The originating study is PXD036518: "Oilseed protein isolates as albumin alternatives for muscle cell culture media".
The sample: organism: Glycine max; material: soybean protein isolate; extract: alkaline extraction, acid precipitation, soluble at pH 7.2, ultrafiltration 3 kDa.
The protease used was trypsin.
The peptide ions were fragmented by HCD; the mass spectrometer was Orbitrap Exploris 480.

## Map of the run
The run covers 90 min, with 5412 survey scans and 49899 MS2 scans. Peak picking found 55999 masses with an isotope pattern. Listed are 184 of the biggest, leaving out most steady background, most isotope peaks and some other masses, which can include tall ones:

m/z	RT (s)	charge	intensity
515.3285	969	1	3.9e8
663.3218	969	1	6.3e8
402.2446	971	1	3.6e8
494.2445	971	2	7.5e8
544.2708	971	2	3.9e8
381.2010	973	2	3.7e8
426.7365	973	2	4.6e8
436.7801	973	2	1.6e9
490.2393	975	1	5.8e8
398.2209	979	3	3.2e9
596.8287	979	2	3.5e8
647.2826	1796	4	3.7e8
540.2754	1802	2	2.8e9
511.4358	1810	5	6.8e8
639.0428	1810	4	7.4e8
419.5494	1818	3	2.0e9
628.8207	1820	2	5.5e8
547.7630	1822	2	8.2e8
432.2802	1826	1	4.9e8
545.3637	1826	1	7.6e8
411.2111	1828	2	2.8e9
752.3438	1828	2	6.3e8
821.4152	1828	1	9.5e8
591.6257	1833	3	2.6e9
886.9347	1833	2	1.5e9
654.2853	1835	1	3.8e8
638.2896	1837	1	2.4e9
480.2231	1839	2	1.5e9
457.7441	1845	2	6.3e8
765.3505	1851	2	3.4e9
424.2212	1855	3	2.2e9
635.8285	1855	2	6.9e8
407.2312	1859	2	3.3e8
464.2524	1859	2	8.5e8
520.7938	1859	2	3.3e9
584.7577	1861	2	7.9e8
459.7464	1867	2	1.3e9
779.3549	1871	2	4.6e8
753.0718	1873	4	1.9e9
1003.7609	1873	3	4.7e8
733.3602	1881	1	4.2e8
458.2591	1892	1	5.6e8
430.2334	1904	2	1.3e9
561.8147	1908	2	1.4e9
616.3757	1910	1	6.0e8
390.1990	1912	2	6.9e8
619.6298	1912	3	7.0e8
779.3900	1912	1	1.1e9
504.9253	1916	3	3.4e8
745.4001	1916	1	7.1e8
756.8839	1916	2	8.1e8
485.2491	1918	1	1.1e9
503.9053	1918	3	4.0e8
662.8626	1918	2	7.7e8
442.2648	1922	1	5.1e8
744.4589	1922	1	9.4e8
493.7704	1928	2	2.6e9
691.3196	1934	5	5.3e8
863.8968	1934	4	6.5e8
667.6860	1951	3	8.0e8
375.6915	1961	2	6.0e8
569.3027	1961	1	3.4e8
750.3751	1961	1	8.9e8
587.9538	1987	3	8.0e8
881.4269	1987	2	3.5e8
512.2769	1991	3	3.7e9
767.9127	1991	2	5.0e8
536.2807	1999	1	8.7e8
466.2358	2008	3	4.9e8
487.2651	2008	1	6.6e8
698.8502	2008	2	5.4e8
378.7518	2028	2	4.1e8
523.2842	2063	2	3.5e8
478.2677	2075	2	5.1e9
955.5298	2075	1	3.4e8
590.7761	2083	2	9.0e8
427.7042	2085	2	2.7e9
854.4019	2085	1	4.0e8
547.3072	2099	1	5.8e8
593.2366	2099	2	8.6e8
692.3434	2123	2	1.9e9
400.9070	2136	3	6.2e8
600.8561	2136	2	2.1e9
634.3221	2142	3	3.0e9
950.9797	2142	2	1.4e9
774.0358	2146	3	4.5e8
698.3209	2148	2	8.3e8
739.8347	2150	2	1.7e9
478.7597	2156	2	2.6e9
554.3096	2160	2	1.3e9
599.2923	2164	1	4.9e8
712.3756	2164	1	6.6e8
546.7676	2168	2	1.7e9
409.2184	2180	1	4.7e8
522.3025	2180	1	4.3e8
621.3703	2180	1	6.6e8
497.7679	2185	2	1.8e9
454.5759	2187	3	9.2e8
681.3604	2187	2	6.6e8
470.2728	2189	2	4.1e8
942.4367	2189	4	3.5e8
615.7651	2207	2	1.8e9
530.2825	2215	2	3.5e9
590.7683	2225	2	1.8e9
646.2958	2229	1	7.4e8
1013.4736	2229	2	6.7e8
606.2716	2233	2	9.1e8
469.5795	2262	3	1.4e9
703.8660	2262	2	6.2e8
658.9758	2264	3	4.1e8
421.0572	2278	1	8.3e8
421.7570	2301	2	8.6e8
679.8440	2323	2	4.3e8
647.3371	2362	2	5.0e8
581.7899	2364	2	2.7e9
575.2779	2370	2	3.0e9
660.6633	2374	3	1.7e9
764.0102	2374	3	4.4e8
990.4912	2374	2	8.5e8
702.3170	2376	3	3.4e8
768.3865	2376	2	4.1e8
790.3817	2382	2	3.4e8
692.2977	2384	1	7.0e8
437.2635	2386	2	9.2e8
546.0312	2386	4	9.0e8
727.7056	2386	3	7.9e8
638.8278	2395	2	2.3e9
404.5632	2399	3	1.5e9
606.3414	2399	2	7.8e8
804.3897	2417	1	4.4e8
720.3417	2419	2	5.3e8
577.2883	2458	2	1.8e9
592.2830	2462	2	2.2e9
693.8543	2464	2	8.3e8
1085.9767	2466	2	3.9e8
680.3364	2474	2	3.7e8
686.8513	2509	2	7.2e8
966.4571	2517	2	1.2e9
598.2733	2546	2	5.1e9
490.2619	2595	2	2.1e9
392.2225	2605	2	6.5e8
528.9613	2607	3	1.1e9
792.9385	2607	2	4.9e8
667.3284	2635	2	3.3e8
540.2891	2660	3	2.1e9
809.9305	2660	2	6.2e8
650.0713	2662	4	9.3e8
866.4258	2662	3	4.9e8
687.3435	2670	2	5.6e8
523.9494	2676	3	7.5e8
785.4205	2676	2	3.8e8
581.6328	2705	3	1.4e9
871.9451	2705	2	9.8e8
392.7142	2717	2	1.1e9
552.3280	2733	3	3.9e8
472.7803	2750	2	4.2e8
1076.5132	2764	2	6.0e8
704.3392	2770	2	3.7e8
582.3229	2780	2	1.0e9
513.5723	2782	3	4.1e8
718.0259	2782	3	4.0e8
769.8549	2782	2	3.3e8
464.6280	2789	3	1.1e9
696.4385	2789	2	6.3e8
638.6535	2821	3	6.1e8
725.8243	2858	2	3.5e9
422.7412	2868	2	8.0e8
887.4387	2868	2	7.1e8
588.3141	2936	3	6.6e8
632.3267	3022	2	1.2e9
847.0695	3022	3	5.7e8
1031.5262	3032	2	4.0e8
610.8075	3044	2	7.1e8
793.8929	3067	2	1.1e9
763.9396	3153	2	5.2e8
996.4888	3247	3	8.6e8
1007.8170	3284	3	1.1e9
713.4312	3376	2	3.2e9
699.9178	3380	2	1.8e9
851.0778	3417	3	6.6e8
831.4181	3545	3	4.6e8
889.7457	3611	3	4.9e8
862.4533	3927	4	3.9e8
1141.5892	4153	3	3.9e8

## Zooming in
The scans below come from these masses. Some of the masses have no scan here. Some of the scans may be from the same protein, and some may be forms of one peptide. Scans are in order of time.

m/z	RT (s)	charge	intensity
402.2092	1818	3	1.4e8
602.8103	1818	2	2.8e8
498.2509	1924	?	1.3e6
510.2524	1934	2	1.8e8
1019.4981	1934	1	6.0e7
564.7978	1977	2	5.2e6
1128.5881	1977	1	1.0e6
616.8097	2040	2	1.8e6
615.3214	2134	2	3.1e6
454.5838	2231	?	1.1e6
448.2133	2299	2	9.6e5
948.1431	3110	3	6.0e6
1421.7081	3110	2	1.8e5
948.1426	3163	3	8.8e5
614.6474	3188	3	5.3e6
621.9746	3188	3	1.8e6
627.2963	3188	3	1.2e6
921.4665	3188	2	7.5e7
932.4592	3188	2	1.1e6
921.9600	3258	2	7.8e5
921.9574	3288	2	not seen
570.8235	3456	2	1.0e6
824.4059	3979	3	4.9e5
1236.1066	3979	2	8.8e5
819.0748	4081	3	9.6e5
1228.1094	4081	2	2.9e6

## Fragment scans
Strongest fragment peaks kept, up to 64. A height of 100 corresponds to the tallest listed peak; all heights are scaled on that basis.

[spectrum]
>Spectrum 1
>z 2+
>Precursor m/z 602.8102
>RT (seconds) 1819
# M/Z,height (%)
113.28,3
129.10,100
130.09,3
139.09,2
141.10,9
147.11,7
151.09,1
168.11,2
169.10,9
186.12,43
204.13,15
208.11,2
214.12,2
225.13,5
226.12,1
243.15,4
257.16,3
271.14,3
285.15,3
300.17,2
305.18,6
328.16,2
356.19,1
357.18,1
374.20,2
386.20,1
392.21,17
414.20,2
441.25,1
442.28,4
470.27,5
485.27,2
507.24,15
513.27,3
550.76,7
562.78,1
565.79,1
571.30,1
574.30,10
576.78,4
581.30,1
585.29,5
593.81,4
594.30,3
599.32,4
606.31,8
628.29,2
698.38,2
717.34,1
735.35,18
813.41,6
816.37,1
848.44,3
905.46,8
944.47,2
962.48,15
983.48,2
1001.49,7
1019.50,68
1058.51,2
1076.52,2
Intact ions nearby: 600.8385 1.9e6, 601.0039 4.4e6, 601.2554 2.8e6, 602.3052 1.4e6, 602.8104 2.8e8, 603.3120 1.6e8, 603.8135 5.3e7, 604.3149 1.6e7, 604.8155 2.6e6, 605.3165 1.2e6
Matched peaks: {"147.11": "y1 +K", "204.13": "y2 +G", "305.18": "y3 +T", "392.21": "y4 +S", "507.24": "y5 +D", "606.31": "y6 +V", "735.35": "y7 +E", "848.44": "y8 +I", "905.46": "y9 +G", "962.48": "y10 +G", "1019.50": "y11 +G", "574.30": "y12++ +K", "186.12": "b2 +GK", "243.15": "b3 +G", "300.17": "b4 +G", "470.27": "b6 +GI", "599.32": "b7 +E", "698.38": "b8 +V", "813.41": "b9 +D", "1001.49": "b11 +ST", "1058.51": "b12 +G", "129.10": "y1-H2O", "130.09": "y1-NH3", "374.20": "y4-H2O", "717.34": "y7-H2O", "944.47": "y10-H2O", "565.79": "y12-NH3++", "168.11": "b2-H2O", "169.10": "b2-NH3", "225.13": "b3-H2O", "226.12": "b3-NH3", "581.30": "b7-H2O", "983.48": "b11-H2O", "442.28": "a6", "593.81": "prec-H2O++", "594.30": "prec-NH3++", "285.15": "internal GGGI", "357.18": "internal GGIE"}
Hits:
1. GKGGGIEVDSTGK, probability 99%

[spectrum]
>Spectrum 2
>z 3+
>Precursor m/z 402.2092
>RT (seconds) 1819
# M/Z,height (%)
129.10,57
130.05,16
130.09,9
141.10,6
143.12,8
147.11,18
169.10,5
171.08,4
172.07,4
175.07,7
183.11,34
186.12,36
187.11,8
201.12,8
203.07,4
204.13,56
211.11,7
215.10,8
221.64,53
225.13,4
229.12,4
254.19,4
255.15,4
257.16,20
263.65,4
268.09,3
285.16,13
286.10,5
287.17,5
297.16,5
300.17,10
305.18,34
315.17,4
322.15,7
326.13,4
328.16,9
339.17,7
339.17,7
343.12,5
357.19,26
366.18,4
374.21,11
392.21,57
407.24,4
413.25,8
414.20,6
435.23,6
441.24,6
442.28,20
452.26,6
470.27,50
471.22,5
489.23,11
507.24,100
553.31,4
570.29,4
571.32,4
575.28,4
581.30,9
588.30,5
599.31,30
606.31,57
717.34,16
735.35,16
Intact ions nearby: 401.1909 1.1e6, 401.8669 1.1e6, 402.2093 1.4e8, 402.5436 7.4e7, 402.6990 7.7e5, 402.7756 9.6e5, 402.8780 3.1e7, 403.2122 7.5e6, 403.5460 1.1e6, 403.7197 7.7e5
The same neutral mass as scan 1, in a different charge state and at about the same time. Recurring here: that scan's b7, y1, y2, y3, y4, y5, y6 and y7.
Matched peaks: {"147.11": "y1 +K", "204.13": "y2 +G", "305.18": "y3 +T", "392.21": "y4 +S", "507.24": "y5 +D", "606.31": "y6 +V", "735.35": "y7 +E", "186.12": "b2 +GK", "300.17": "b4 +GG", "357.19": "b5 +G", "470.27": "b6 +I", "599.31": "b7 +E", "129.10": "y1-H2O", "130.09": "y1-NH3", "187.11": "y2-NH3", "287.17": "y3-H2O", "489.23": "y5-H2O", "588.30": "y6-H2O", "717.34": "y7-H2O", "169.10": "b2-NH3", "225.13": "b3-H2O", "339.17": "b5-H2O", "452.26": "b6-H2O", "581.30": "b7-H2O", "442.28": "a6", "571.32": "a7", "172.07": "internal GGG", "175.07": "internal DS-CO", "201.12": "internal EV-CO", "203.07": "internal DS", "211.11": "internal EV-H2O", "215.10": "internal VD", "229.12": "internal EV", "285.16": "internal GGGI"}
Hits:
1. GKGGGIEVDSTGK, probability 99%

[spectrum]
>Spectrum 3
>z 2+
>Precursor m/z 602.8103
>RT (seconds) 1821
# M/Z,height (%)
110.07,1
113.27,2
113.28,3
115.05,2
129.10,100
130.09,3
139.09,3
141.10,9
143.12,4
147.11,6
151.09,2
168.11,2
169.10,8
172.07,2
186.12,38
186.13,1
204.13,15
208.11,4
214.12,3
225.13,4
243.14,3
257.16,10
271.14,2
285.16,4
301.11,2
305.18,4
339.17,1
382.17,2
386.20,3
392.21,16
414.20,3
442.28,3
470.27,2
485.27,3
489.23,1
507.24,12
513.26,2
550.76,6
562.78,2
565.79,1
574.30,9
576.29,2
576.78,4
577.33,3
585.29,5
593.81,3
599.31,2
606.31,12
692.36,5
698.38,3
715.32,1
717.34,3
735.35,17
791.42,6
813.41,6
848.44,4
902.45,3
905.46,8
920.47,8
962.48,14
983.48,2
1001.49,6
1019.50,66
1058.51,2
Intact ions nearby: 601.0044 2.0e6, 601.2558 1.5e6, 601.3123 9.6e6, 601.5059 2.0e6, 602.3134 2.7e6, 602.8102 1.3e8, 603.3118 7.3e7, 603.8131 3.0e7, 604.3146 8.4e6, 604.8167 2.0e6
Same precursor as scan 1 and at about the same time. Recurring here: that scan's y5, y6, y7, y8, y9, y10, y11 and y12++.
Matched peaks: {"147.11": "y1 +K", "204.13": "y2 +G", "305.18": "y3 +T", "392.21": "y4 +S", "507.24": "y5 +D", "606.31": "y6 +V", "735.35": "y7 +E", "848.44": "y8 +I", "905.46": "y9 +G", "962.48": "y10 +G", "1019.50": "y11 +G", "574.30": "y12++ +K", "186.12": "b2 +GK", "243.14": "b3 +G", "470.27": "b6 +GGI", "599.31": "b7 +E", "698.38": "b8 +V", "813.41": "b9 +D", "1001.49": "b11 +ST", "1058.51": "b12 +G", "129.10": "y1-H2O", "130.09": "y1-NH3", "489.23": "y5-H2O", "717.34": "y7-H2O", "565.79": "y12-NH3++", "168.11": "b2-H2O", "169.10": "b2-NH3", "225.13": "b3-H2O", "983.48": "b11-H2O", "442.28": "a6", "593.81": "prec-H2O++", "115.05": "internal GG", "172.07": "internal GGG", "285.16": "internal GGGI"}
Hits:
1. GKGGGIEVDSTGK, probability 99%

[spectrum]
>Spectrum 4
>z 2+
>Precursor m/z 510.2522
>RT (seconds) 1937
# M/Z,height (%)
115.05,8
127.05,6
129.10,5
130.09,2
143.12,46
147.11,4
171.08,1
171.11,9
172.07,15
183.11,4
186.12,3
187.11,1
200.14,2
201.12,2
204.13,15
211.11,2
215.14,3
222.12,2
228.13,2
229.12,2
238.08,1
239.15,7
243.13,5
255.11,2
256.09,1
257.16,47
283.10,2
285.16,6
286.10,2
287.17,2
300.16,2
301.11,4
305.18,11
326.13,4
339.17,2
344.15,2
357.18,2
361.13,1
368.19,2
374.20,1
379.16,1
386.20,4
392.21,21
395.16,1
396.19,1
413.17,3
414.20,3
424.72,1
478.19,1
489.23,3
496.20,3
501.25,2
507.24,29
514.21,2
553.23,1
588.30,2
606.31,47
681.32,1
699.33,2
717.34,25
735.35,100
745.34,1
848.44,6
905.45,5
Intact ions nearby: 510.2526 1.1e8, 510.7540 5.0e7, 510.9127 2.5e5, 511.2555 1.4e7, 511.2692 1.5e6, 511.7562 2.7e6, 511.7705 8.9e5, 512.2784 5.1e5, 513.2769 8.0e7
Compared with scan 2, this peptide measures about 185.12 Da lighter. The peaks in common include that scan's y1, y2, y3, y4, y5, y6 and y7. Moved by the same mass: scan 2's b4 to 115.05 (b2 here), b5 to 172.07 (b3 here), b6 to 285.16 (b4 here), b7 to 414.20 (b5 here).
Matched peaks: {"147.11": "y1 +K", "204.13": "y2 +G", "305.18": "y3 +T", "392.21": "y4 +S", "507.24": "y5 +D", "606.31": "y6 +V", "735.35": "y7 +E", "848.44": "y8 +I", "424.72": "y8++", "905.45": "y9 +G", "115.05": "b2 +GG", "172.07": "b3 +G", "285.16": "b4 +I", "414.20": "b5 +E", "129.10": "y1-H2O", "130.09": "y1-NH3", "186.12": "y2-H2O", "187.11": "y2-NH3", "287.17": "y3-H2O", "374.20": "y4-H2O", "489.23": "y5-H2O", "588.30": "y6-H2O", "717.34": "y7-H2O", "396.19": "b5-H2O", "257.16": "a4", "386.20": "a5", "501.25": "prec-H2O++", "143.12": "internal GI-CO", "171.11": "internal GI", "201.12": "internal EV-CO", "211.11": "internal EV-H2O", "215.14": "internal IE-CO", "228.13": "internal GGI", "229.12": "internal EV", "243.13": "internal IE", "300.16": "internal GIE", "326.13": "internal EVD-H2O", "344.15": "internal EVD", "357.18": "internal GGIE", "361.13": "internal DSTG"}
Hits:
1. GGGIEVDSTGK, probability 99%

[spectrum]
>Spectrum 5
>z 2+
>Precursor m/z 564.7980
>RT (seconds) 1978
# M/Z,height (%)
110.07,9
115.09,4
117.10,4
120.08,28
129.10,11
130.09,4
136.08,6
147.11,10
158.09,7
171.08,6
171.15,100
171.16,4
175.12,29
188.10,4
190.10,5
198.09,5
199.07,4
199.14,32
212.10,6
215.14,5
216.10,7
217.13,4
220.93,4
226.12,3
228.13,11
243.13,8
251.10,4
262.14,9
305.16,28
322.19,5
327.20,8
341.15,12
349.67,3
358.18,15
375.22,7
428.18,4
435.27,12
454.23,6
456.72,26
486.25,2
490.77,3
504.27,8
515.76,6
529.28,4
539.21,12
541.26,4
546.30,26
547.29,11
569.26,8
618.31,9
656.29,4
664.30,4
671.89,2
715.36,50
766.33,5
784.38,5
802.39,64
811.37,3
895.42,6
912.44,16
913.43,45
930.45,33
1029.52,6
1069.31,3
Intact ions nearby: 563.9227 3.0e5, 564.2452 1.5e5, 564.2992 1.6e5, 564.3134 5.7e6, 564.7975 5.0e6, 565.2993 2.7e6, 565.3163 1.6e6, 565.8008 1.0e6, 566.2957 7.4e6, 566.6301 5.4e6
Matched peaks: {"147.11": "y1 +K", "262.14": "y2 +D", "375.22": "y3 +L", "504.27": "y4 +E", "618.31": "y5 +N", "715.36": "y6 +P", "358.18": "y6++", "802.39": "y7 +S", "930.45": "y8 +Q", "1029.52": "y9 +V", "199.14": "b2 +VV", "327.20": "b3 +Q", "129.10": "y1-H2O", "130.09": "y1-NH3", "486.25": "y4-H2O", "349.67": "y6-NH3++", "784.38": "y7-H2O", "912.44": "y8-H2O", "913.43": "y8-NH3", "456.72": "y8-H2O++", "171.15": "a2", "188.10": "internal QS-CO", "198.09": "internal QS-H2O", "212.10": "internal PN", "215.14": "internal EL-CO", "216.10": "internal QS", "228.13": "internal VQ", "243.13": "internal EL", "341.15": "internal PNE", "428.18": "internal SPNE", "454.23": "internal PNEL", "569.26": "internal PNELD"}
Hits:
1. VVQSPNELDK, probability 99%

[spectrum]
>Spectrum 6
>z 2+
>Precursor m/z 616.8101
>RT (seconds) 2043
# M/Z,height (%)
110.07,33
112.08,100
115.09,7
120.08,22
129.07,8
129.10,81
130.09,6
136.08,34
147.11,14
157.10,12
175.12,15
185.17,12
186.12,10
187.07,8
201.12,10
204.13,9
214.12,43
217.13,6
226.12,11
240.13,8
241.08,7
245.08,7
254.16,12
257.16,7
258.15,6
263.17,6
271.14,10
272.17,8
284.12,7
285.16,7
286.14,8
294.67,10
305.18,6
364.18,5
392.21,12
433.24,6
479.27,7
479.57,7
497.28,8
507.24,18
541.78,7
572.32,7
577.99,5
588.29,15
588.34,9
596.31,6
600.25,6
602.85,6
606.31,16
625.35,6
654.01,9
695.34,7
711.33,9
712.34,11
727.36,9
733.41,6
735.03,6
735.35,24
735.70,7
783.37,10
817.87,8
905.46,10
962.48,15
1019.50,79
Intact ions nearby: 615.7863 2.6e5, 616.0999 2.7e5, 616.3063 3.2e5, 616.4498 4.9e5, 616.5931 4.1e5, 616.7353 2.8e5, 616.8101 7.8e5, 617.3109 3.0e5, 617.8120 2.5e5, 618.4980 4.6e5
Relative to scan 3, the neutral mass is about 28.00 Da heavier. Shared peaks include scan 3's y3, y4, y5, y6, y7, y9, y10 and y11. Moved by the same mass: scan 3's b2 to 214.12, b3 to 271.14.
Matched peaks: {"147.11": "y1 +K", "204.13": "y2 +G", "305.18": "y3 +T", "392.21": "y4 +S", "507.24": "y5 +D", "606.31": "y6 +V", "735.35": "y7 +E", "905.46": "y9 +GI", "962.48": "y10 +G", "1019.50": "y11 +G", "214.12": "b2 +GK[Formyl]", "271.14": "b3 +G", "129.10": "y1-H2O", "130.09": "y1-NH3", "186.12": "a2", "285.16": "internal GGGI"}
Hits:
1. GK[Formyl]GGGIEVDSTGK, probability 85%

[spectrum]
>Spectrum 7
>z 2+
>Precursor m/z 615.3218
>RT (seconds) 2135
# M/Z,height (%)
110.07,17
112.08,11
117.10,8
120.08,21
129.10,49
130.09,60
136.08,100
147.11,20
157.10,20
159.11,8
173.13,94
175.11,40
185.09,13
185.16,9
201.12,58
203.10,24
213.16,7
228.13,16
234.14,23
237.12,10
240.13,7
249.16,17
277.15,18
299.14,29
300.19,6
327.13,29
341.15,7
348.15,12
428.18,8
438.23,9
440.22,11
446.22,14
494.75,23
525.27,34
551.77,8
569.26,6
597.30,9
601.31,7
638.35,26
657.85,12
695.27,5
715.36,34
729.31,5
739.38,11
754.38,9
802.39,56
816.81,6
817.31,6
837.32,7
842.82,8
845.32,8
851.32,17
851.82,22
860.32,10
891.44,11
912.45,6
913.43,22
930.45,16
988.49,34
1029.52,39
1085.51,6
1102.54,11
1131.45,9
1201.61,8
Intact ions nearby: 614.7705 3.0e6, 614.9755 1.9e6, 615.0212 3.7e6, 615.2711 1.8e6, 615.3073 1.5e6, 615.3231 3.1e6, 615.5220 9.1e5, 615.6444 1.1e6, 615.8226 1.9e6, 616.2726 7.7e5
Relative to scan 5, this peptide measures about 101.05 Da heavier. The peaks in common include that scan's y1, y6, y7, y8 and y9. Shifted by that mass: that scan's b2 to 300.19 (b3 here).
Matched peaks: {"147.11": "y1 +K", "715.36": "y6", "802.39": "y7 +S", "930.45": "y8 +Q", "1029.52": "y9 +V", "201.12": "b2 +TV", "300.19": "b3 +V", "129.10": "y1-H2O", "130.09": "y1-NH3", "912.45": "y8-H2O", "913.43": "y8-NH3", "173.13": "a2", "341.15": "internal PNE", "428.18": "internal SPNE", "569.26": "internal PNELD"}
Hits:
1. TVVQSPNELDK, probability 99%

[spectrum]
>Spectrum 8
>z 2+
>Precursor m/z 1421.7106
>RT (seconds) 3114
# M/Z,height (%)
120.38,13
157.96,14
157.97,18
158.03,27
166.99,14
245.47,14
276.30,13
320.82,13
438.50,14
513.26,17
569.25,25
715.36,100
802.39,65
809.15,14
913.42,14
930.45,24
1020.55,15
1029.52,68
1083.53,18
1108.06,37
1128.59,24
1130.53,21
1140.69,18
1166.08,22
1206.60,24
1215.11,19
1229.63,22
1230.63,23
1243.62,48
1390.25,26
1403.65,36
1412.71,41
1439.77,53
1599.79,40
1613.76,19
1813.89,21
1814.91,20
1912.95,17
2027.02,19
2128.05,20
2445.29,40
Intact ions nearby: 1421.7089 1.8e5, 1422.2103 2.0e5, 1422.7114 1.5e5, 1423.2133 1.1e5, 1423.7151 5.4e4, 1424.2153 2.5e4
Relative to scan 7, the neutral mass is about 1612.78 Da heavier. Recurring here: scan 7's y6, y7, y8 and y9. Moved by the same mass: that scan's b2 to 1813.89 (b18 here), b3 to 1912.95 (b19 here).
Matched peaks: {"715.36": "y6", "802.39": "y7 +S", "930.45": "y8 +Q", "1029.52": "y9 +V", "1128.59": "y10 +V", "1229.63": "y11 +T", "1439.77": "y13 +PL", "1599.79": "y14 +C[Carbamidomethyl]", "2027.02": "y18", "1108.06": "y20++ +ST", "1215.11": "y22++ +VD", "513.26": "b6", "1130.53": "b12", "1243.62": "b13 +I", "1403.65": "b14 +C[Carbamidomethyl]", "1613.76": "b16 +PL", "1813.89": "b18 +TV", "1912.95": "b19 +V", "2128.05": "b21 +QS", "913.42": "y8-NH3", "1206.60": "y22-NH3++", "1412.71": "prec-H2O++", "569.25": "internal PNELD", "1230.63": "y11 M+1"}
Hits:
1. GGGIEVDSTGKEIC[Carbamidomethyl]PLTVVQSPNELDK, probability 99%

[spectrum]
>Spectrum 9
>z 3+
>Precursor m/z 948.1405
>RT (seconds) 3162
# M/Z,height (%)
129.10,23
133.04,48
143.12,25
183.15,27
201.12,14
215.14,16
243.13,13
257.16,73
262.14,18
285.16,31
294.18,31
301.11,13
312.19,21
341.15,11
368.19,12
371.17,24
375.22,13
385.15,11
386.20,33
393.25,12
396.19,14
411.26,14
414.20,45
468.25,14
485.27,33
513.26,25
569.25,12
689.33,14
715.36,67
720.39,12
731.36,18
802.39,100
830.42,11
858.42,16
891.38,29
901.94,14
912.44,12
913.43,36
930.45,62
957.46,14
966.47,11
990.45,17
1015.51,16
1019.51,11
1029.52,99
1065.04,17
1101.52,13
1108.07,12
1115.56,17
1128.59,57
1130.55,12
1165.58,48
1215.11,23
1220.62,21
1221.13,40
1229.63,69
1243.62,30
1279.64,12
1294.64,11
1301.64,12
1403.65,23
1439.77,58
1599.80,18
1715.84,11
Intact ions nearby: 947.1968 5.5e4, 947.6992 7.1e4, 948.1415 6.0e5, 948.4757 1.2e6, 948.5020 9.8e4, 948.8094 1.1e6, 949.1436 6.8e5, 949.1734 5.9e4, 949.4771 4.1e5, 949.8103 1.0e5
Same neutral mass as scan 8, in a different charge state. Recurring here: scan 8's y8, y9, y10, y11, y13, y14, y20++ and y22++.
Matched peaks: {"262.14": "y2 +DK", "375.22": "y3 +L", "715.36": "y6 +PNE", "802.39": "y7 +S", "930.45": "y8 +Q", "1029.52": "y9 +V", "1128.59": "y10 +V", "1229.63": "y11 +T", "1439.77": "y13 +PL", "720.39": "y13++", "1599.80": "y14 +C[Carbamidomethyl]", "1108.07": "y20++", "1165.58": "y21++ +D", "1215.11": "y22++ +V", "1279.64": "y23++ +E", "285.16": "b4", "414.20": "b5 +E", "513.26": "b6 +V", "1243.62": "b13", "1403.65": "b14 +C[Carbamidomethyl]", "129.10": "y1-H2O", "912.44": "y8-H2O", "913.43": "y8-NH3", "396.19": "b5-H2O", "257.16": "a4", "386.20": "a5", "485.27": "a6", "201.12": "internal TV", "215.14": "internal LT", "243.13": "internal IE", "294.18": "internal PLT-H2O", "312.19": "internal PLT", "341.15": "internal PNE", "371.17": "internal IC[Carbamidomethyl]P", "411.26": "internal PLTV", "569.25": "internal PNELD", "133.04": "C(cam) immonium"}
Hits:
1. GGGIEVDSTGKEIC[Carbamidomethyl]PLTVVQSPNELDK, probability 99%

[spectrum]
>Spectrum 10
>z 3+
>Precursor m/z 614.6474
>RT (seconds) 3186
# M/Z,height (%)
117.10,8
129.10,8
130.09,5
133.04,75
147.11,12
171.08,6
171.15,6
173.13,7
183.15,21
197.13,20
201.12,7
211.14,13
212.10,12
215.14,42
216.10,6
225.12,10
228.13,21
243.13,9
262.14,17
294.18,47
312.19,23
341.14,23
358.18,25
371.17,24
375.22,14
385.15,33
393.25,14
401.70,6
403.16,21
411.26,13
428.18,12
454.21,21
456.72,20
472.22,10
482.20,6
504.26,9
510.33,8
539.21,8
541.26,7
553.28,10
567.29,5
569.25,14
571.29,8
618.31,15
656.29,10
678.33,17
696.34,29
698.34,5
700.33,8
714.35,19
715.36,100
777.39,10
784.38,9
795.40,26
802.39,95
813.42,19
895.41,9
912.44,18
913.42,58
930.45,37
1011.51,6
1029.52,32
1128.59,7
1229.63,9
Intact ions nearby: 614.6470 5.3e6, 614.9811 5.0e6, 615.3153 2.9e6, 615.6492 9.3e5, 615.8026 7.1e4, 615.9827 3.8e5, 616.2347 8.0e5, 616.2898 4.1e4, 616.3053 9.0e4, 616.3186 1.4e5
Against scan 7, the neutral mass is about 612.29 Da heavier. Recurring here: scan 7's y1, y6, y7, y8 and y9. Moved by the same mass: that scan's b2 to 813.42 (b7 here).
Matched peaks: {"147.11": "y1 +K", "262.14": "y2 +D", "375.22": "y3 +L", "504.26": "y4 +E", "618.31": "y5 +N", "715.36": "y6 +P", "358.18": "y6++", "802.39": "y7 +S", "401.70": "y7++", "930.45": "y8 +Q", "1029.52": "y9 +V", "1128.59": "y10 +V", "1229.63": "y11 +T", "243.13": "b2 +EI", "403.16": "b3 +C[Carbamidomethyl]", "714.35": "b6 +PLT", "813.42": "b7 +V", "129.10": "y1-H2O", "130.09": "y1-NH3", "698.34": "y6-NH3", "784.38": "y7-H2O", "912.44": "y8-H2O", "913.42": "y8-NH3", "456.72": "y8-H2O++", "1011.51": "y9-H2O", "225.12": "b2-H2O", "385.15": "b3-H2O", "482.20": "b4-H2O", "696.34": "b6-H2O", "795.40": "b7-H2O", "215.14": "a2", "173.13": "internal TV-CO", "183.15": "internal PL-CO", "201.12": "internal TV", "211.14": "internal PL", "212.10": "internal PN", "216.10": "internal QS", "228.13": "internal VQ", "294.18": "internal PLT-H2O", "312.19": "internal PLT", "341.14": "internal PNE", "371.17": "internal IC[Carbamidomethyl]P", "411.26": "internal PLTV", "428.18": "internal SPNE", "472.22": "internal C[Carbamidomethyl]PLT", "510.33": "internal PLTVV", "569.25": "internal PNELD", "133.04": "C(cam) immonium"}
Hits:
1. EIC[Carbamidomethyl]PLTVVQSPNELDK, probability 99%

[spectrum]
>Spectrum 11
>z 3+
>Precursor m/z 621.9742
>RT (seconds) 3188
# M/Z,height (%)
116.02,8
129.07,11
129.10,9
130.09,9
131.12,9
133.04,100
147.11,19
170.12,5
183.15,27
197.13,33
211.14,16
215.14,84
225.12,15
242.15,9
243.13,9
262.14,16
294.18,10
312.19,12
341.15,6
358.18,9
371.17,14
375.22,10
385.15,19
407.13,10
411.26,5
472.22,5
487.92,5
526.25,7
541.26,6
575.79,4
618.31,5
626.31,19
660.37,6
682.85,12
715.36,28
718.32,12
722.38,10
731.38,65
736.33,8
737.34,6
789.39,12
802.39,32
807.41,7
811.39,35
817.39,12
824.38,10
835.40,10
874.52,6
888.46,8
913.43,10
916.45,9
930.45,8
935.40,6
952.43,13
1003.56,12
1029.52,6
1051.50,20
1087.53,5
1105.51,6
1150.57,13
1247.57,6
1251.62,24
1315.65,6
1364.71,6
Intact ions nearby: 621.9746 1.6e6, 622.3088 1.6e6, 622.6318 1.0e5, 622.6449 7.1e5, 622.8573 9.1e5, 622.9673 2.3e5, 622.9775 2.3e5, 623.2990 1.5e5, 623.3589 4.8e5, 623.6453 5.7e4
Matched peaks: nothing assigned
Hits: none found

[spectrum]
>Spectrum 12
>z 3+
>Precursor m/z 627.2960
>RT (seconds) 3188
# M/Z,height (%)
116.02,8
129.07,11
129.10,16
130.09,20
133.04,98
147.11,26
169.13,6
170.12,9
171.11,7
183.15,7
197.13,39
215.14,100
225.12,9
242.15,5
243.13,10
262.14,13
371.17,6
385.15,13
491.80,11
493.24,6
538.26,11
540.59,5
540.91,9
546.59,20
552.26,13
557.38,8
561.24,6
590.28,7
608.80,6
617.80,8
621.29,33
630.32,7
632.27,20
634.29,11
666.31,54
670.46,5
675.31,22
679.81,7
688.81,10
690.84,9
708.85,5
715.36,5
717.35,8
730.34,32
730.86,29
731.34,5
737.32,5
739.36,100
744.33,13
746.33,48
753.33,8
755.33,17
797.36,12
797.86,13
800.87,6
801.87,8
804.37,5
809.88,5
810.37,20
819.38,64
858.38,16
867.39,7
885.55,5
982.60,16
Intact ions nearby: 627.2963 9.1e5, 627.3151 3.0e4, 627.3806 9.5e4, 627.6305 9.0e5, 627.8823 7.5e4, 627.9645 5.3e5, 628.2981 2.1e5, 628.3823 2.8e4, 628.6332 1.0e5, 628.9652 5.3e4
Matched peaks: {"147.11": "y1 +K", "262.14": "y2 +D", "634.29": "y11++", "690.84": "y12++ +L", "739.36": "y13++ +P", "493.24": "y13+++", "819.38": "y14++ +C[Carbamidomethyl]", "546.59": "y14+++", "243.13": "b2 +EI", "129.10": "y1-H2O", "130.09": "y1-NH3", "730.86": "y13-NH3++", "810.37": "y14-H2O++", "225.12": "b2-H2O", "385.15": "b3-H2O", "215.14": "a2", "621.29": "prec-H2O+++", "371.17": "internal IC[Carbamidomethyl]P", "133.04": "C(cam) immonium"}
Hits:
1. EIC[Carbamidomethyl]PLTVVQSPNELDK with a calcium ion in place of two protons (+37.947 Da); the site is not settled, probability 40%

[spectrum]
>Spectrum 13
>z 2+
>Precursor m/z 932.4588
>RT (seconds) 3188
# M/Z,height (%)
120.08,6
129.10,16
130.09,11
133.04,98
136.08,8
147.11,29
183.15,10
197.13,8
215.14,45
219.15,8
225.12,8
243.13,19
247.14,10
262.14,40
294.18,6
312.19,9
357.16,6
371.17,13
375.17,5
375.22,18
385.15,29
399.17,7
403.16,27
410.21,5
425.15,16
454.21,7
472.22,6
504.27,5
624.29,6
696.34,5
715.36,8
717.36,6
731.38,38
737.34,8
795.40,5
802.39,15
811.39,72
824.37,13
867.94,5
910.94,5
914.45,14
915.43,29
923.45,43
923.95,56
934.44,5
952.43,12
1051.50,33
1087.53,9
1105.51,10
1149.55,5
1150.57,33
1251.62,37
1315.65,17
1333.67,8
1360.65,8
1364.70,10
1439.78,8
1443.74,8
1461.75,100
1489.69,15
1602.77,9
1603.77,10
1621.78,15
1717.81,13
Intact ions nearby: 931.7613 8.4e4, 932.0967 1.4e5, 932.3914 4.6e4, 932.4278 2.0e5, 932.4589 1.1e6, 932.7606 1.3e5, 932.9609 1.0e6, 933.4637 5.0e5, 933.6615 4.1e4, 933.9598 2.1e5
Matched peaks: nothing assigned
Hits: none found

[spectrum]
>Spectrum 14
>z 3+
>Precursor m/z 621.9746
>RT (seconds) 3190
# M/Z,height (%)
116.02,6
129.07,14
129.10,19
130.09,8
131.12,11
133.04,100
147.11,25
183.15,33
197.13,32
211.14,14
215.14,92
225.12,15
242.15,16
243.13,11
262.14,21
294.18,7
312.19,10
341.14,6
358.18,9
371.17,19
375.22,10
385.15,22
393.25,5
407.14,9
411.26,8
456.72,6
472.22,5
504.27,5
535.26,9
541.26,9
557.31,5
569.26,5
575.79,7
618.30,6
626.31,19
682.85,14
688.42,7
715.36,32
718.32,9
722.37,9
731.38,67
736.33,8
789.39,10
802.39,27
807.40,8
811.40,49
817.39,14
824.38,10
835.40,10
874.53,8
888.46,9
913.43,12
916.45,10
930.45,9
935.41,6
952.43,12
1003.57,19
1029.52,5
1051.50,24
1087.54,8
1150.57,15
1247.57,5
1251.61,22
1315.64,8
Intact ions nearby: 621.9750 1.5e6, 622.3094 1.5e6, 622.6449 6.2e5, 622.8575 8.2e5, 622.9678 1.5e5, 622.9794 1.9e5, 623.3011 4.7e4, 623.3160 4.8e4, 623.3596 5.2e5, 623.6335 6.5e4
Matched peaks: nothing assigned
Hits: no reliable match

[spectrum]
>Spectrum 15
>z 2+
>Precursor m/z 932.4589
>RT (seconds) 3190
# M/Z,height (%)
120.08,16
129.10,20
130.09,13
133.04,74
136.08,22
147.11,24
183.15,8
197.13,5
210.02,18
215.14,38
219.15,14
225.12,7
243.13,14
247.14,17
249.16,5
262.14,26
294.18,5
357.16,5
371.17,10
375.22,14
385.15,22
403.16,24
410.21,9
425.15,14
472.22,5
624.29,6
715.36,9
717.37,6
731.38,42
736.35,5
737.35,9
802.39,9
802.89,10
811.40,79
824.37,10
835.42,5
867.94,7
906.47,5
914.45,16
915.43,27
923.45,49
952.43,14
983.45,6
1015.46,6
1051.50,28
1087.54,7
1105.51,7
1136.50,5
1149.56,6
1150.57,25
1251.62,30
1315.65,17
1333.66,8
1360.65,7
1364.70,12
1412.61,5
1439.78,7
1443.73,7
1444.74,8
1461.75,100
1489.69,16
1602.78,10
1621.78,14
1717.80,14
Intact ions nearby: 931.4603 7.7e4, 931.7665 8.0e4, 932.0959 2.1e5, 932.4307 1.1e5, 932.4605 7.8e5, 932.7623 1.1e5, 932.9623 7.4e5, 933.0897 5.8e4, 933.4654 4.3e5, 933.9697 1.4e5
Matched peaks: nothing assigned
Hits: unknown

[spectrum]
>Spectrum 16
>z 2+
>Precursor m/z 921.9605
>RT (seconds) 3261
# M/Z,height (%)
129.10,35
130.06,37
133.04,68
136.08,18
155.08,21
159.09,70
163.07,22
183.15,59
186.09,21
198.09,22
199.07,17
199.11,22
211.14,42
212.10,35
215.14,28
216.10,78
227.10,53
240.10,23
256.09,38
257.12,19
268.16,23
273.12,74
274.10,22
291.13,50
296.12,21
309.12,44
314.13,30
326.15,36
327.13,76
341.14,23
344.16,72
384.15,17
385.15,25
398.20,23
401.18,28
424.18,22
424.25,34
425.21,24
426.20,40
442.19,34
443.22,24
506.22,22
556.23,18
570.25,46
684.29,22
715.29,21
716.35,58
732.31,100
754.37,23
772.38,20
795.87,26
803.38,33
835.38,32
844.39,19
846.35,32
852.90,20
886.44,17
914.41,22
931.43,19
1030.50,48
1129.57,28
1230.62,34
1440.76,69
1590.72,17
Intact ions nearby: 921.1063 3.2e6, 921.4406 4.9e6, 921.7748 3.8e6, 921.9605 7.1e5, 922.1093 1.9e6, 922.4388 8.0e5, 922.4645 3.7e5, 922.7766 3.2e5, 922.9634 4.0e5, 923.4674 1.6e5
Against scan 10, the neutral mass is about 0.99 Da heavier. Moved by the same mass: scan 10's y6 to 716.35, y7 to 803.38, y8 to 931.43, y9 to 1030.50, y10 to 1129.57.
Matched peaks: {"716.35": "y6", "803.38": "y7 +S", "931.43": "y8 +Q", "1030.50": "y9 +V", "1129.57": "y10 +V", "1230.62": "y11 +T", "1440.76": "y13 +PL", "129.10": "y1-H2O", "914.41": "y8-NH3", "385.15": "b3-H2O", "215.14": "a2", "133.04": "C(cam) immonium"}
Hits:
1. EIC[Carbamidomethyl]PLTVVQSPN[Deamidated]ELDK, probability 80%

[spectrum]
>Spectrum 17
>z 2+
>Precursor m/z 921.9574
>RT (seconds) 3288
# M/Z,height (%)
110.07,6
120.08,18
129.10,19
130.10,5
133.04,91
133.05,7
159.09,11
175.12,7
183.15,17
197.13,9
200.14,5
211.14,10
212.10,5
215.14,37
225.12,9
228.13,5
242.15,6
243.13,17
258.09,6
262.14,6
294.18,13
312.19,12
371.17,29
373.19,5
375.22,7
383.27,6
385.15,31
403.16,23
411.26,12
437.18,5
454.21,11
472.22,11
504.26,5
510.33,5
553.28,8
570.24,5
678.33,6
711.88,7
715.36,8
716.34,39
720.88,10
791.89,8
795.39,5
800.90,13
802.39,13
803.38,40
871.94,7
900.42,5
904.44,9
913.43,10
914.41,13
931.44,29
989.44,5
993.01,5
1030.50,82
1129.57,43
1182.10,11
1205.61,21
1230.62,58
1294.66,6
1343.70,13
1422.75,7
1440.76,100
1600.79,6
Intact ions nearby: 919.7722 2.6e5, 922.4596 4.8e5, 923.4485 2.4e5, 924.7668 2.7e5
Against scan 10, this peptide measures about 0.98 Da heavier. Shared peaks include that scan's b2, b3, y2, y3 and y4. Moved by the same mass: that scan's y6 to 716.34, y7 to 803.38, y8 to 931.44, y9 to 1030.50, y10 to 1129.57.
Matched peaks: {"262.14": "y2 +DK", "375.22": "y3 +L", "504.26": "y4 +E", "716.34": "y6 +PN[Deamidated]", "803.38": "y7 +S", "931.44": "y8 +Q", "1030.50": "y9 +V", "1129.57": "y10 +V", "1230.62": "y11 +T", "1343.70": "y12 +L", "1440.76": "y13 +P", "720.88": "y13++", "1600.79": "y14 +C[Carbamidomethyl]", "800.90": "y14++", "243.13": "b2 +EI", "403.16": "b3 +C[Carbamidomethyl]", "129.10": "y1-H2O", "913.43": "y8-H2O", "914.41": "y8-NH3", "1422.75": "y13-H2O", "711.88": "y13-H2O++", "791.89": "y14-H2O++", "225.12": "b2-H2O", "385.15": "b3-H2O", "215.14": "a2", "183.15": "internal PL-CO", "200.14": "internal VQ-CO", "211.14": "internal PL", "228.13": "internal VQ", "258.09": "internal C[Carbamidomethyl]P", "294.18": "internal PLT-H2O", "312.19": "internal PLT", "371.17": "internal IC[Carbamidomethyl]P", "411.26": "internal PLTV", "472.22": "internal C[Carbamidomethyl]PLT", "510.33": "internal PLTVV", "570.24": "internal PN[Deamidated]ELD", "133.04": "C(cam) immonium"}
Hits:
1. EIC[Carbamidomethyl]PLTVVQSPN[Deamidated]ELDK, probability 98%

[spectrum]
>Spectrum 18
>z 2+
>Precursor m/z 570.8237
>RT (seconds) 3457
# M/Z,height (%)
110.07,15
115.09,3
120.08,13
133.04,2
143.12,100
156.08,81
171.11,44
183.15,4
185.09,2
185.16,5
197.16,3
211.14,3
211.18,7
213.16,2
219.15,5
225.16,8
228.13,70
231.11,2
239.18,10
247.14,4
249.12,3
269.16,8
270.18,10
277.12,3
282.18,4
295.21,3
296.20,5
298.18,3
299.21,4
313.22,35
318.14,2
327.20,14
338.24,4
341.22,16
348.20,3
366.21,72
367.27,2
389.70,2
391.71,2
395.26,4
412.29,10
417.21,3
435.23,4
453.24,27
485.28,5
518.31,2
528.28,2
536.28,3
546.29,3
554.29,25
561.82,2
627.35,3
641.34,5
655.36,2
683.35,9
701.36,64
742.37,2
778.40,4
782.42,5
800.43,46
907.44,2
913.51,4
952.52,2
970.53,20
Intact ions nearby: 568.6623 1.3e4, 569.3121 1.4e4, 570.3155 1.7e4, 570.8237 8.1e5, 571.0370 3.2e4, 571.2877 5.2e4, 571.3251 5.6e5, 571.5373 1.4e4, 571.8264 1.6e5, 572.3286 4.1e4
Matched peaks: {"156.08": "y1 +H", "269.16": "y2 +L", "366.21": "y3 +P", "453.24": "y4 +S", "554.29": "y5 +T", "701.36": "y6 +F", "800.43": "y7 +V", "913.51": "y8 +L", "970.53": "y9 +G", "171.11": "b2 +GI", "228.13": "b3 +G", "341.22": "b4 +L", "348.20": "y3-H2O", "435.23": "y4-H2O", "536.28": "y5-H2O", "683.35": "y6-H2O", "782.42": "y7-H2O", "391.71": "y7-H2O++", "952.52": "y9-H2O", "143.12": "a2", "313.22": "a4", "561.82": "prec-H2O++", "183.15": "internal PL-CO", "185.09": "internal SP", "185.16": "internal LV-CO", "211.14": "internal PL", "213.16": "internal LV", "219.15": "internal VF-CO", "231.11": "internal FT-H2O", "247.14": "internal VF", "249.12": "internal FT", "270.18": "internal GLV", "298.18": "internal SPL", "110.07": "H immonium", "120.08": "F immonium"}
Hits:
1. GIGLVFTSPLH, probability 99%

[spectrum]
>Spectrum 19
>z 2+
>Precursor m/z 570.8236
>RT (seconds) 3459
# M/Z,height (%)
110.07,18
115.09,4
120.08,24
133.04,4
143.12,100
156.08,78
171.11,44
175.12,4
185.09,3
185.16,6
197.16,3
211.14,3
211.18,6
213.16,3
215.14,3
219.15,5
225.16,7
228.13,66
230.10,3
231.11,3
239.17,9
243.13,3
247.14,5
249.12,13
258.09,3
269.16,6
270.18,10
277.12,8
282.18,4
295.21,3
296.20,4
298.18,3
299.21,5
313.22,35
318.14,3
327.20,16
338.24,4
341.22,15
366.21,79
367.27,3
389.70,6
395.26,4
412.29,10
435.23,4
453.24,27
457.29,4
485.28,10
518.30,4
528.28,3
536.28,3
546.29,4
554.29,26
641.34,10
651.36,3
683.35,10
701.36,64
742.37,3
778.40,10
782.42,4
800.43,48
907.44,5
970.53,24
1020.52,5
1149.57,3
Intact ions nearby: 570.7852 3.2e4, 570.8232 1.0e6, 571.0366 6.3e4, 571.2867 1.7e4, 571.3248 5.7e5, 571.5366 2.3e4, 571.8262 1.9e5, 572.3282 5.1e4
The same precursor as scan 18 and at about the same time. The peaks in common include that scan's y1, y2, y3, y4, y5, y6, y7 and y9.
Matched peaks: {"156.08": "y1 +H", "269.16": "y2 +L", "366.21": "y3 +P", "453.24": "y4 +S", "554.29": "y5 +T", "701.36": "y6 +F", "800.43": "y7 +V", "970.53": "y9 +GL", "171.11": "b2 +GI", "228.13": "b3 +G", "341.22": "b4 +L", "435.23": "y4-H2O", "536.28": "y5-H2O", "683.35": "y6-H2O", "782.42": "y7-H2O", "143.12": "a2", "313.22": "a4", "185.09": "internal SP", "185.16": "internal LV-CO", "211.14": "internal PL", "213.16": "internal LV", "219.15": "internal VF-CO", "231.11": "internal FT-H2O", "247.14": "internal VF", "249.12": "internal FT", "270.18": "internal GLV", "298.18": "internal SPL", "110.07": "H immonium", "120.08": "F immonium"}
Hits:
1. GIGLVFTSPLH, probability 99%

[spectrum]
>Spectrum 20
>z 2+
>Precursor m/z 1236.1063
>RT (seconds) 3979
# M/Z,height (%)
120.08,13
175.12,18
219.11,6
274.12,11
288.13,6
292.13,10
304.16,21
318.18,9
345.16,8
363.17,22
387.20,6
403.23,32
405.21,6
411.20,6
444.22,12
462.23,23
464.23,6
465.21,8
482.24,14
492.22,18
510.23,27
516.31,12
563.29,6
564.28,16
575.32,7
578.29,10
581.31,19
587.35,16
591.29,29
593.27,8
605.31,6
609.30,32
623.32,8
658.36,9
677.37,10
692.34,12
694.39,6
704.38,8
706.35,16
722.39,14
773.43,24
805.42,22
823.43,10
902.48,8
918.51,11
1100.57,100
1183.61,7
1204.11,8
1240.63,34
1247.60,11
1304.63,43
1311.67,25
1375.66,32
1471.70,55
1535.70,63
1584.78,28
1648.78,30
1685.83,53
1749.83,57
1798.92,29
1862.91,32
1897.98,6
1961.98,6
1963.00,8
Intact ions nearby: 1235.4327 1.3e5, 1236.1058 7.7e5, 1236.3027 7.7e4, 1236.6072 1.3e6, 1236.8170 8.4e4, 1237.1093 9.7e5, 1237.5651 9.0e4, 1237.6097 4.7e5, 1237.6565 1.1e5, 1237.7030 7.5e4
Matched peaks: {"175.12": "y1 +R", "304.16": "y2 +E", "403.23": "y3 +V", "516.31": "y4 +I", "587.35": "y5 +A", "773.43": "y6 +W", "902.48": "y7 +E", "1100.57": "y9 +PT", "1247.60": "y10 +M[Oxidation]", "1304.63": "y11 +G", "1375.66": "y12 +A", "1535.70": "y13 +C[Carbamidomethyl]", "1648.78": "y14 +L", "1749.83": "y15 +T", "1862.91": "y16 +I", "1961.98": "y17 +V", "292.13": "b3 +FGS", "510.23": "b5 +FA", "609.30": "b6 +V", "722.39": "b7 +I", "823.43": "b8 +T", "1183.61": "y10-CH4SO", "1240.63": "y11-CH4SO", "1311.67": "y12-CH4SO", "1471.70": "y13-CH4SO", "1584.78": "y14-CH4SO", "1685.83": "y15-CH4SO", "1798.92": "y16-CH4SO", "1897.98": "y17-CH4SO", "274.12": "b3-H2O", "492.22": "b5-H2O", "591.29": "b6-H2O", "704.38": "b7-H2O", "805.42": "b8-H2O", "918.51": "b9-H2O", "482.24": "a5", "581.31": "a6", "694.39": "a7", "1204.11": "prec-CH4SO++", "219.11": "internal FA", "318.18": "internal FAV", "345.16": "internal LC[Carbamidomethyl]A", "363.17": "internal GSFA", "405.21": "internal SFAV", "120.08": "F immonium"}
Hits:
1. FGSFAVITLC[Carbamidomethyl]AGM[Oxidation]PTEWAIVER, probability 85%
2. FGSAFVITLC[Carbamidomethyl]AGM[Oxidation]PTEWAIVER, probability 10%
The peaks leave doubt about the order of one residue pair.

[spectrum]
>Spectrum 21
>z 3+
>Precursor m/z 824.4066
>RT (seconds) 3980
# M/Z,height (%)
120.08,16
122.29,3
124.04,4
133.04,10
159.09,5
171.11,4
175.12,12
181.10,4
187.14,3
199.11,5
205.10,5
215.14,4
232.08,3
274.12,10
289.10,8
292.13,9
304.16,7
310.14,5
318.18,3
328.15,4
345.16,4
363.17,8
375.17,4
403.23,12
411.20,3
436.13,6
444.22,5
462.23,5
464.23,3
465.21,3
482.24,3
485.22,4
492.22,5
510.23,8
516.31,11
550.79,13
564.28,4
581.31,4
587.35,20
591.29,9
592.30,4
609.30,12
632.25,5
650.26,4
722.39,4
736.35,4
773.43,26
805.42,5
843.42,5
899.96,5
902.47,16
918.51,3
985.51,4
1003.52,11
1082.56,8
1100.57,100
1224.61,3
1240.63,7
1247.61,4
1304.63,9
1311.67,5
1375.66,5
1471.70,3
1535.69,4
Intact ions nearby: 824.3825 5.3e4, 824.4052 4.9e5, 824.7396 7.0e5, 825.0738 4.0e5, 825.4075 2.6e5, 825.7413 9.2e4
Same neutral mass as scan 20, at another charge and at about the same time. Recurring here: that scan's y5, y6, y7, y9, y10, y11, y12 and y13.
Matched peaks: {"175.12": "y1 +R", "304.16": "y2 +E", "403.23": "y3 +V", "516.31": "y4 +I", "587.35": "y5 +A", "773.43": "y6 +W", "902.47": "y7 +E", "1003.52": "y8 +T", "1100.57": "y9 +P", "550.79": "y9++", "1247.61": "y10 +M[Oxidation]", "1304.63": "y11 +G", "1375.66": "y12 +A", "1535.69": "y13 +C[Carbamidomethyl]", "205.10": "b2 +FG", "292.13": "b3 +S", "510.23": "b5 +FA", "609.30": "b6 +V", "722.39": "b7 +I", "1224.61": "b12", "985.51": "y8-H2O", "1082.56": "y9-H2O", "1240.63": "y11-CH4SO", "1311.67": "y12-CH4SO", "1471.70": "y13-CH4SO", "274.12": "b3-H2O", "492.22": "b5-H2O", "591.29": "b6-H2O", "805.42": "b8-H2O", "918.51": "b9-H2O", "482.24": "a5", "581.31": "a6", "171.11": "internal AV", "181.10": "internal PT-H2O", "187.14": "internal IT-CO", "199.11": "internal PT", "215.14": "internal IT", "232.08": "internal C[Carbamidomethyl]A", "289.10": "internal C[Carbamidomethyl]AG", "310.14": "internal PTE-H2O", "318.18": "internal FAV", "328.15": "internal PTE", "345.16": "internal LC[Carbamidomethyl]A", "363.17": "internal GSFA", "375.17": "internal TLC[Carbamidomethyl]", "436.13": "internal C[Carbamidomethyl]AGM[Oxidation]", "120.08": "F immonium", "133.04": "C(cam) immonium", "159.09": "W immonium"}
Hits:
1. FGSFAVITLC[Carbamidomethyl]AGM[Oxidation]PTEWAIVER, probability 95%

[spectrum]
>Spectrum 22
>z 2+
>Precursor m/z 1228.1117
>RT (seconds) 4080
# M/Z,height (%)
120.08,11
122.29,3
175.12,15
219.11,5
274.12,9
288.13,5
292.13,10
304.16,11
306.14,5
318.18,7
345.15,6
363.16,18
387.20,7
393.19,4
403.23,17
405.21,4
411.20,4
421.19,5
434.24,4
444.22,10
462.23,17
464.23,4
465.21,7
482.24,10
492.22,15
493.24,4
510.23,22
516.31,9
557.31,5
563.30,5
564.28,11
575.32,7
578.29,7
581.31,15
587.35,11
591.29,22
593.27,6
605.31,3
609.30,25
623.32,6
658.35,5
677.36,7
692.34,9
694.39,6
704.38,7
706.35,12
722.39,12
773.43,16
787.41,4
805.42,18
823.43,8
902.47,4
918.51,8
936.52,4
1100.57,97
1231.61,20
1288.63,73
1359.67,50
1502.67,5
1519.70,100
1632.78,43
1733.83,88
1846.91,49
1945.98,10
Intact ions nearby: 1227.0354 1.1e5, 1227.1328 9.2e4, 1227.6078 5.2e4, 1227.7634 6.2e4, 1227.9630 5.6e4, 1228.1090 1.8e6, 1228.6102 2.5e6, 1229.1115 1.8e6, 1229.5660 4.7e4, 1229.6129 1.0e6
Relative to scan 21, this peptide measures about 15.99 Da lighter. Recurring here: scan 21's y1, y2, y3, y4, y5, y6, y7 and y9. Moved by the same mass: that scan's y10 to 1231.61, y11 to 1288.63, y12 to 1359.67, y13 to 1519.70.
Matched peaks: {"175.12": "y1 +R", "304.16": "y2 +E", "403.23": "y3 +V", "516.31": "y4 +I", "587.35": "y5 +A", "773.43": "y6 +W", "902.47": "y7 +E", "1100.57": "y9 +PT", "1231.61": "y10 +M", "1288.63": "y11 +G", "1359.67": "y12 +A", "1519.70": "y13 +C[Carbamidomethyl]", "1632.78": "y14 +L", "1733.83": "y15 +T", "1846.91": "y16 +I", "1945.98": "y17 +V", "292.13": "b3 +FGS", "510.23": "b5 +FA", "609.30": "b6 +V", "722.39": "b7 +I", "823.43": "b8 +T", "936.52": "b9 +L", "1502.67": "y13-NH3", "274.12": "b3-H2O", "421.19": "b4-H2O", "492.22": "b5-H2O", "591.29": "b6-H2O", "704.38": "b7-H2O", "805.42": "b8-H2O", "918.51": "b9-H2O", "482.24": "a5", "581.31": "a6", "694.39": "a7", "219.11": "internal FA", "288.13": "internal SFA-H2O", "306.14": "internal SFA", "318.18": "internal FAV", "363.16": "internal GSFA", "405.21": "internal SFAV", "120.08": "F immonium"}
Hits:
1. FGSFAVITLC[Carbamidomethyl]AGMPTEWAIVER, probability 98%

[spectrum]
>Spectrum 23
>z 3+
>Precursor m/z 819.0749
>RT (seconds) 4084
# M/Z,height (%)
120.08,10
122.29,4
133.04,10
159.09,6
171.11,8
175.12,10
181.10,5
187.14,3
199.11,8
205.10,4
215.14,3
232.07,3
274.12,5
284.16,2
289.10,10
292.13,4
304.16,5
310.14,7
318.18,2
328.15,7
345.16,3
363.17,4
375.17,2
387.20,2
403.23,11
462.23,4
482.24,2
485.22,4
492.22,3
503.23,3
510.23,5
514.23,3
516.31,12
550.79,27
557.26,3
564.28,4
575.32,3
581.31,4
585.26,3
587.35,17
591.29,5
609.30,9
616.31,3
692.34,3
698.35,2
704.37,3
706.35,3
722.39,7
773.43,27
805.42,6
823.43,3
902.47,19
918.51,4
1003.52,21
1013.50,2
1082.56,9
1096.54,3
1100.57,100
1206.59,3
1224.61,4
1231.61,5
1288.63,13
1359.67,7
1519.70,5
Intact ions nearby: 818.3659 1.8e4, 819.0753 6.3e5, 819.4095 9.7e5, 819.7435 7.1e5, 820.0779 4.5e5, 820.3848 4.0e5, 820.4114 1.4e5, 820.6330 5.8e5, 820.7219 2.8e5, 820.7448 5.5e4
Same neutral mass as scan 22, at another charge and at about the same time. Recurring here: that scan's y5, y6, y7, y9, y10, y11, y12 and y13.
Matched peaks: {"175.12": "y1 +R", "304.16": "y2 +E", "403.23": "y3 +V", "516.31": "y4 +I", "587.35": "y5 +A", "773.43": "y6 +W", "902.47": "y7 +E", "1003.52": "y8 +T", "1100.57": "y9 +P", "550.79": "y9++", "1231.61": "y10 +M", "616.31": "y10++", "1288.63": "y11 +G", "1359.67": "y12 +A", "1519.70": "y13 +C[Carbamidomethyl]", "205.10": "b2 +FG", "292.13": "b3 +S", "510.23": "b5 +FA", "609.30": "b6 +V", "722.39": "b7 +I", "823.43": "b8 +T", "1096.54": "b10 +LC[Carbamidomethyl]", "1224.61": "b12 +AG", "274.12": "b3-H2O", "492.22": "b5-H2O", "591.29": "b6-H2O", "704.37": "b7-H2O", "805.42": "b8-H2O", "918.51": "b9-H2O", "1206.59": "b12-H2O", "482.24": "a5", "581.31": "a6", "171.11": "internal AV", "181.10": "internal PT-H2O", "187.14": "internal IT-CO", "199.11": "internal PT", "215.14": "internal IT", "232.07": "internal C[Carbamidomethyl]A", "289.10": "internal C[Carbamidomethyl]AG", "310.14": "internal PTE-H2O", "318.18": "internal FAV", "328.15": "internal PTE", "363.17": "internal GSFA", "375.17": "internal TLC[Carbamidomethyl]", "514.23": "internal PTEW", "585.26": "internal PTEWA", "698.35": "internal PTEWAI", "120.08": "F immonium", "133.04": "C(cam) immonium", "159.09": "W immonium"}
Hits:
1. FGSFAVITLC[Carbamidomethyl]AGMPTEWAIVER, probability 95%

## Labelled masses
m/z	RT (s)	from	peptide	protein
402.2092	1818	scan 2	GKGGGIEVDSTGK	KTI1
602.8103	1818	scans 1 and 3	GKGGGIEVDSTGK	KTI1
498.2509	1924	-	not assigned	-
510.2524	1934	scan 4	GGGIEVDSTGK	KTI1
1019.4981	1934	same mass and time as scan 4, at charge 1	GGGIEVDSTGK	KTI1
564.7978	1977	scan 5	VVQSPNELDK	KTI1
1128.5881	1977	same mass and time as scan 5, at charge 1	VVQSPNELDK	KTI1
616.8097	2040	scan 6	GK[Formyl]GGGIEVDSTGK	KTI1
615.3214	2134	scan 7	TVVQSPNELDK	KTI1
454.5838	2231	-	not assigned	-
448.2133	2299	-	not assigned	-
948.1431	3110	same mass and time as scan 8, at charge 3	GGGIEVDSTGKEIC[Carbamidomethyl]PLTVVQSPNELDK	KTI1
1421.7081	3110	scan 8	GGGIEVDSTGKEIC[Carbamidomethyl]PLTVVQSPNELDK	KTI1
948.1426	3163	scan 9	GGGIEVDSTGKEIC[Carbamidomethyl]PLTVVQSPNELDK	KTI1
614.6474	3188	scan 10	EIC[Carbamidomethyl]PLTVVQSPNELDK	KTI1
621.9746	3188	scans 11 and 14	not assigned	-
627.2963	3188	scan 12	EIC[Carbamidomethyl]PLTVVQSPNELDK + a calcium ion in place of two protons (+37.947 Da) (site open) (only a guess)	KTI1, if the peptide is right
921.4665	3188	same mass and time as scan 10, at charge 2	EIC[Carbamidomethyl]PLTVVQSPNELDK	KTI1
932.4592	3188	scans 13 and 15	not assigned	-
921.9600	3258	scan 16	EIC[Carbamidomethyl]PLTVVQSPN[Deamidated]ELDK (uncertain)	KTI1, if the peptide is right
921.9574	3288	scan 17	EIC[Carbamidomethyl]PLTVVQSPN[Deamidated]ELDK	KTI1
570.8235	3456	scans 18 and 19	GIGLVFTSPLH	KTI1
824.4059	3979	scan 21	FGSFAVITLC[Carbamidomethyl]AGM[Oxidation]PTEWAIVER	KTI1
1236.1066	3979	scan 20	FGSFAVITLC[Carbamidomethyl]AGM[Oxidation]PTEWAIVER	KTI1
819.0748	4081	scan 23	FGSFAVITLC[Carbamidomethyl]AGMPTEWAIVER	KTI1
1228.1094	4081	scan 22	FGSFAVITLC[Carbamidomethyl]AGMPTEWAIVER	KTI1

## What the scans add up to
- Scans 1, 2, 3, 4, 5, 6, 7, 8, 9, 10, 17, 18, 19, 20, 21, 22 and 23: 8 peptides of Kunitz-type trypsin inhibitor KTI1 (KTI1, P25272). These scans cover residues 50-89 and 103-124 of its 203 residues. Scans 12 and 16 may belong here too.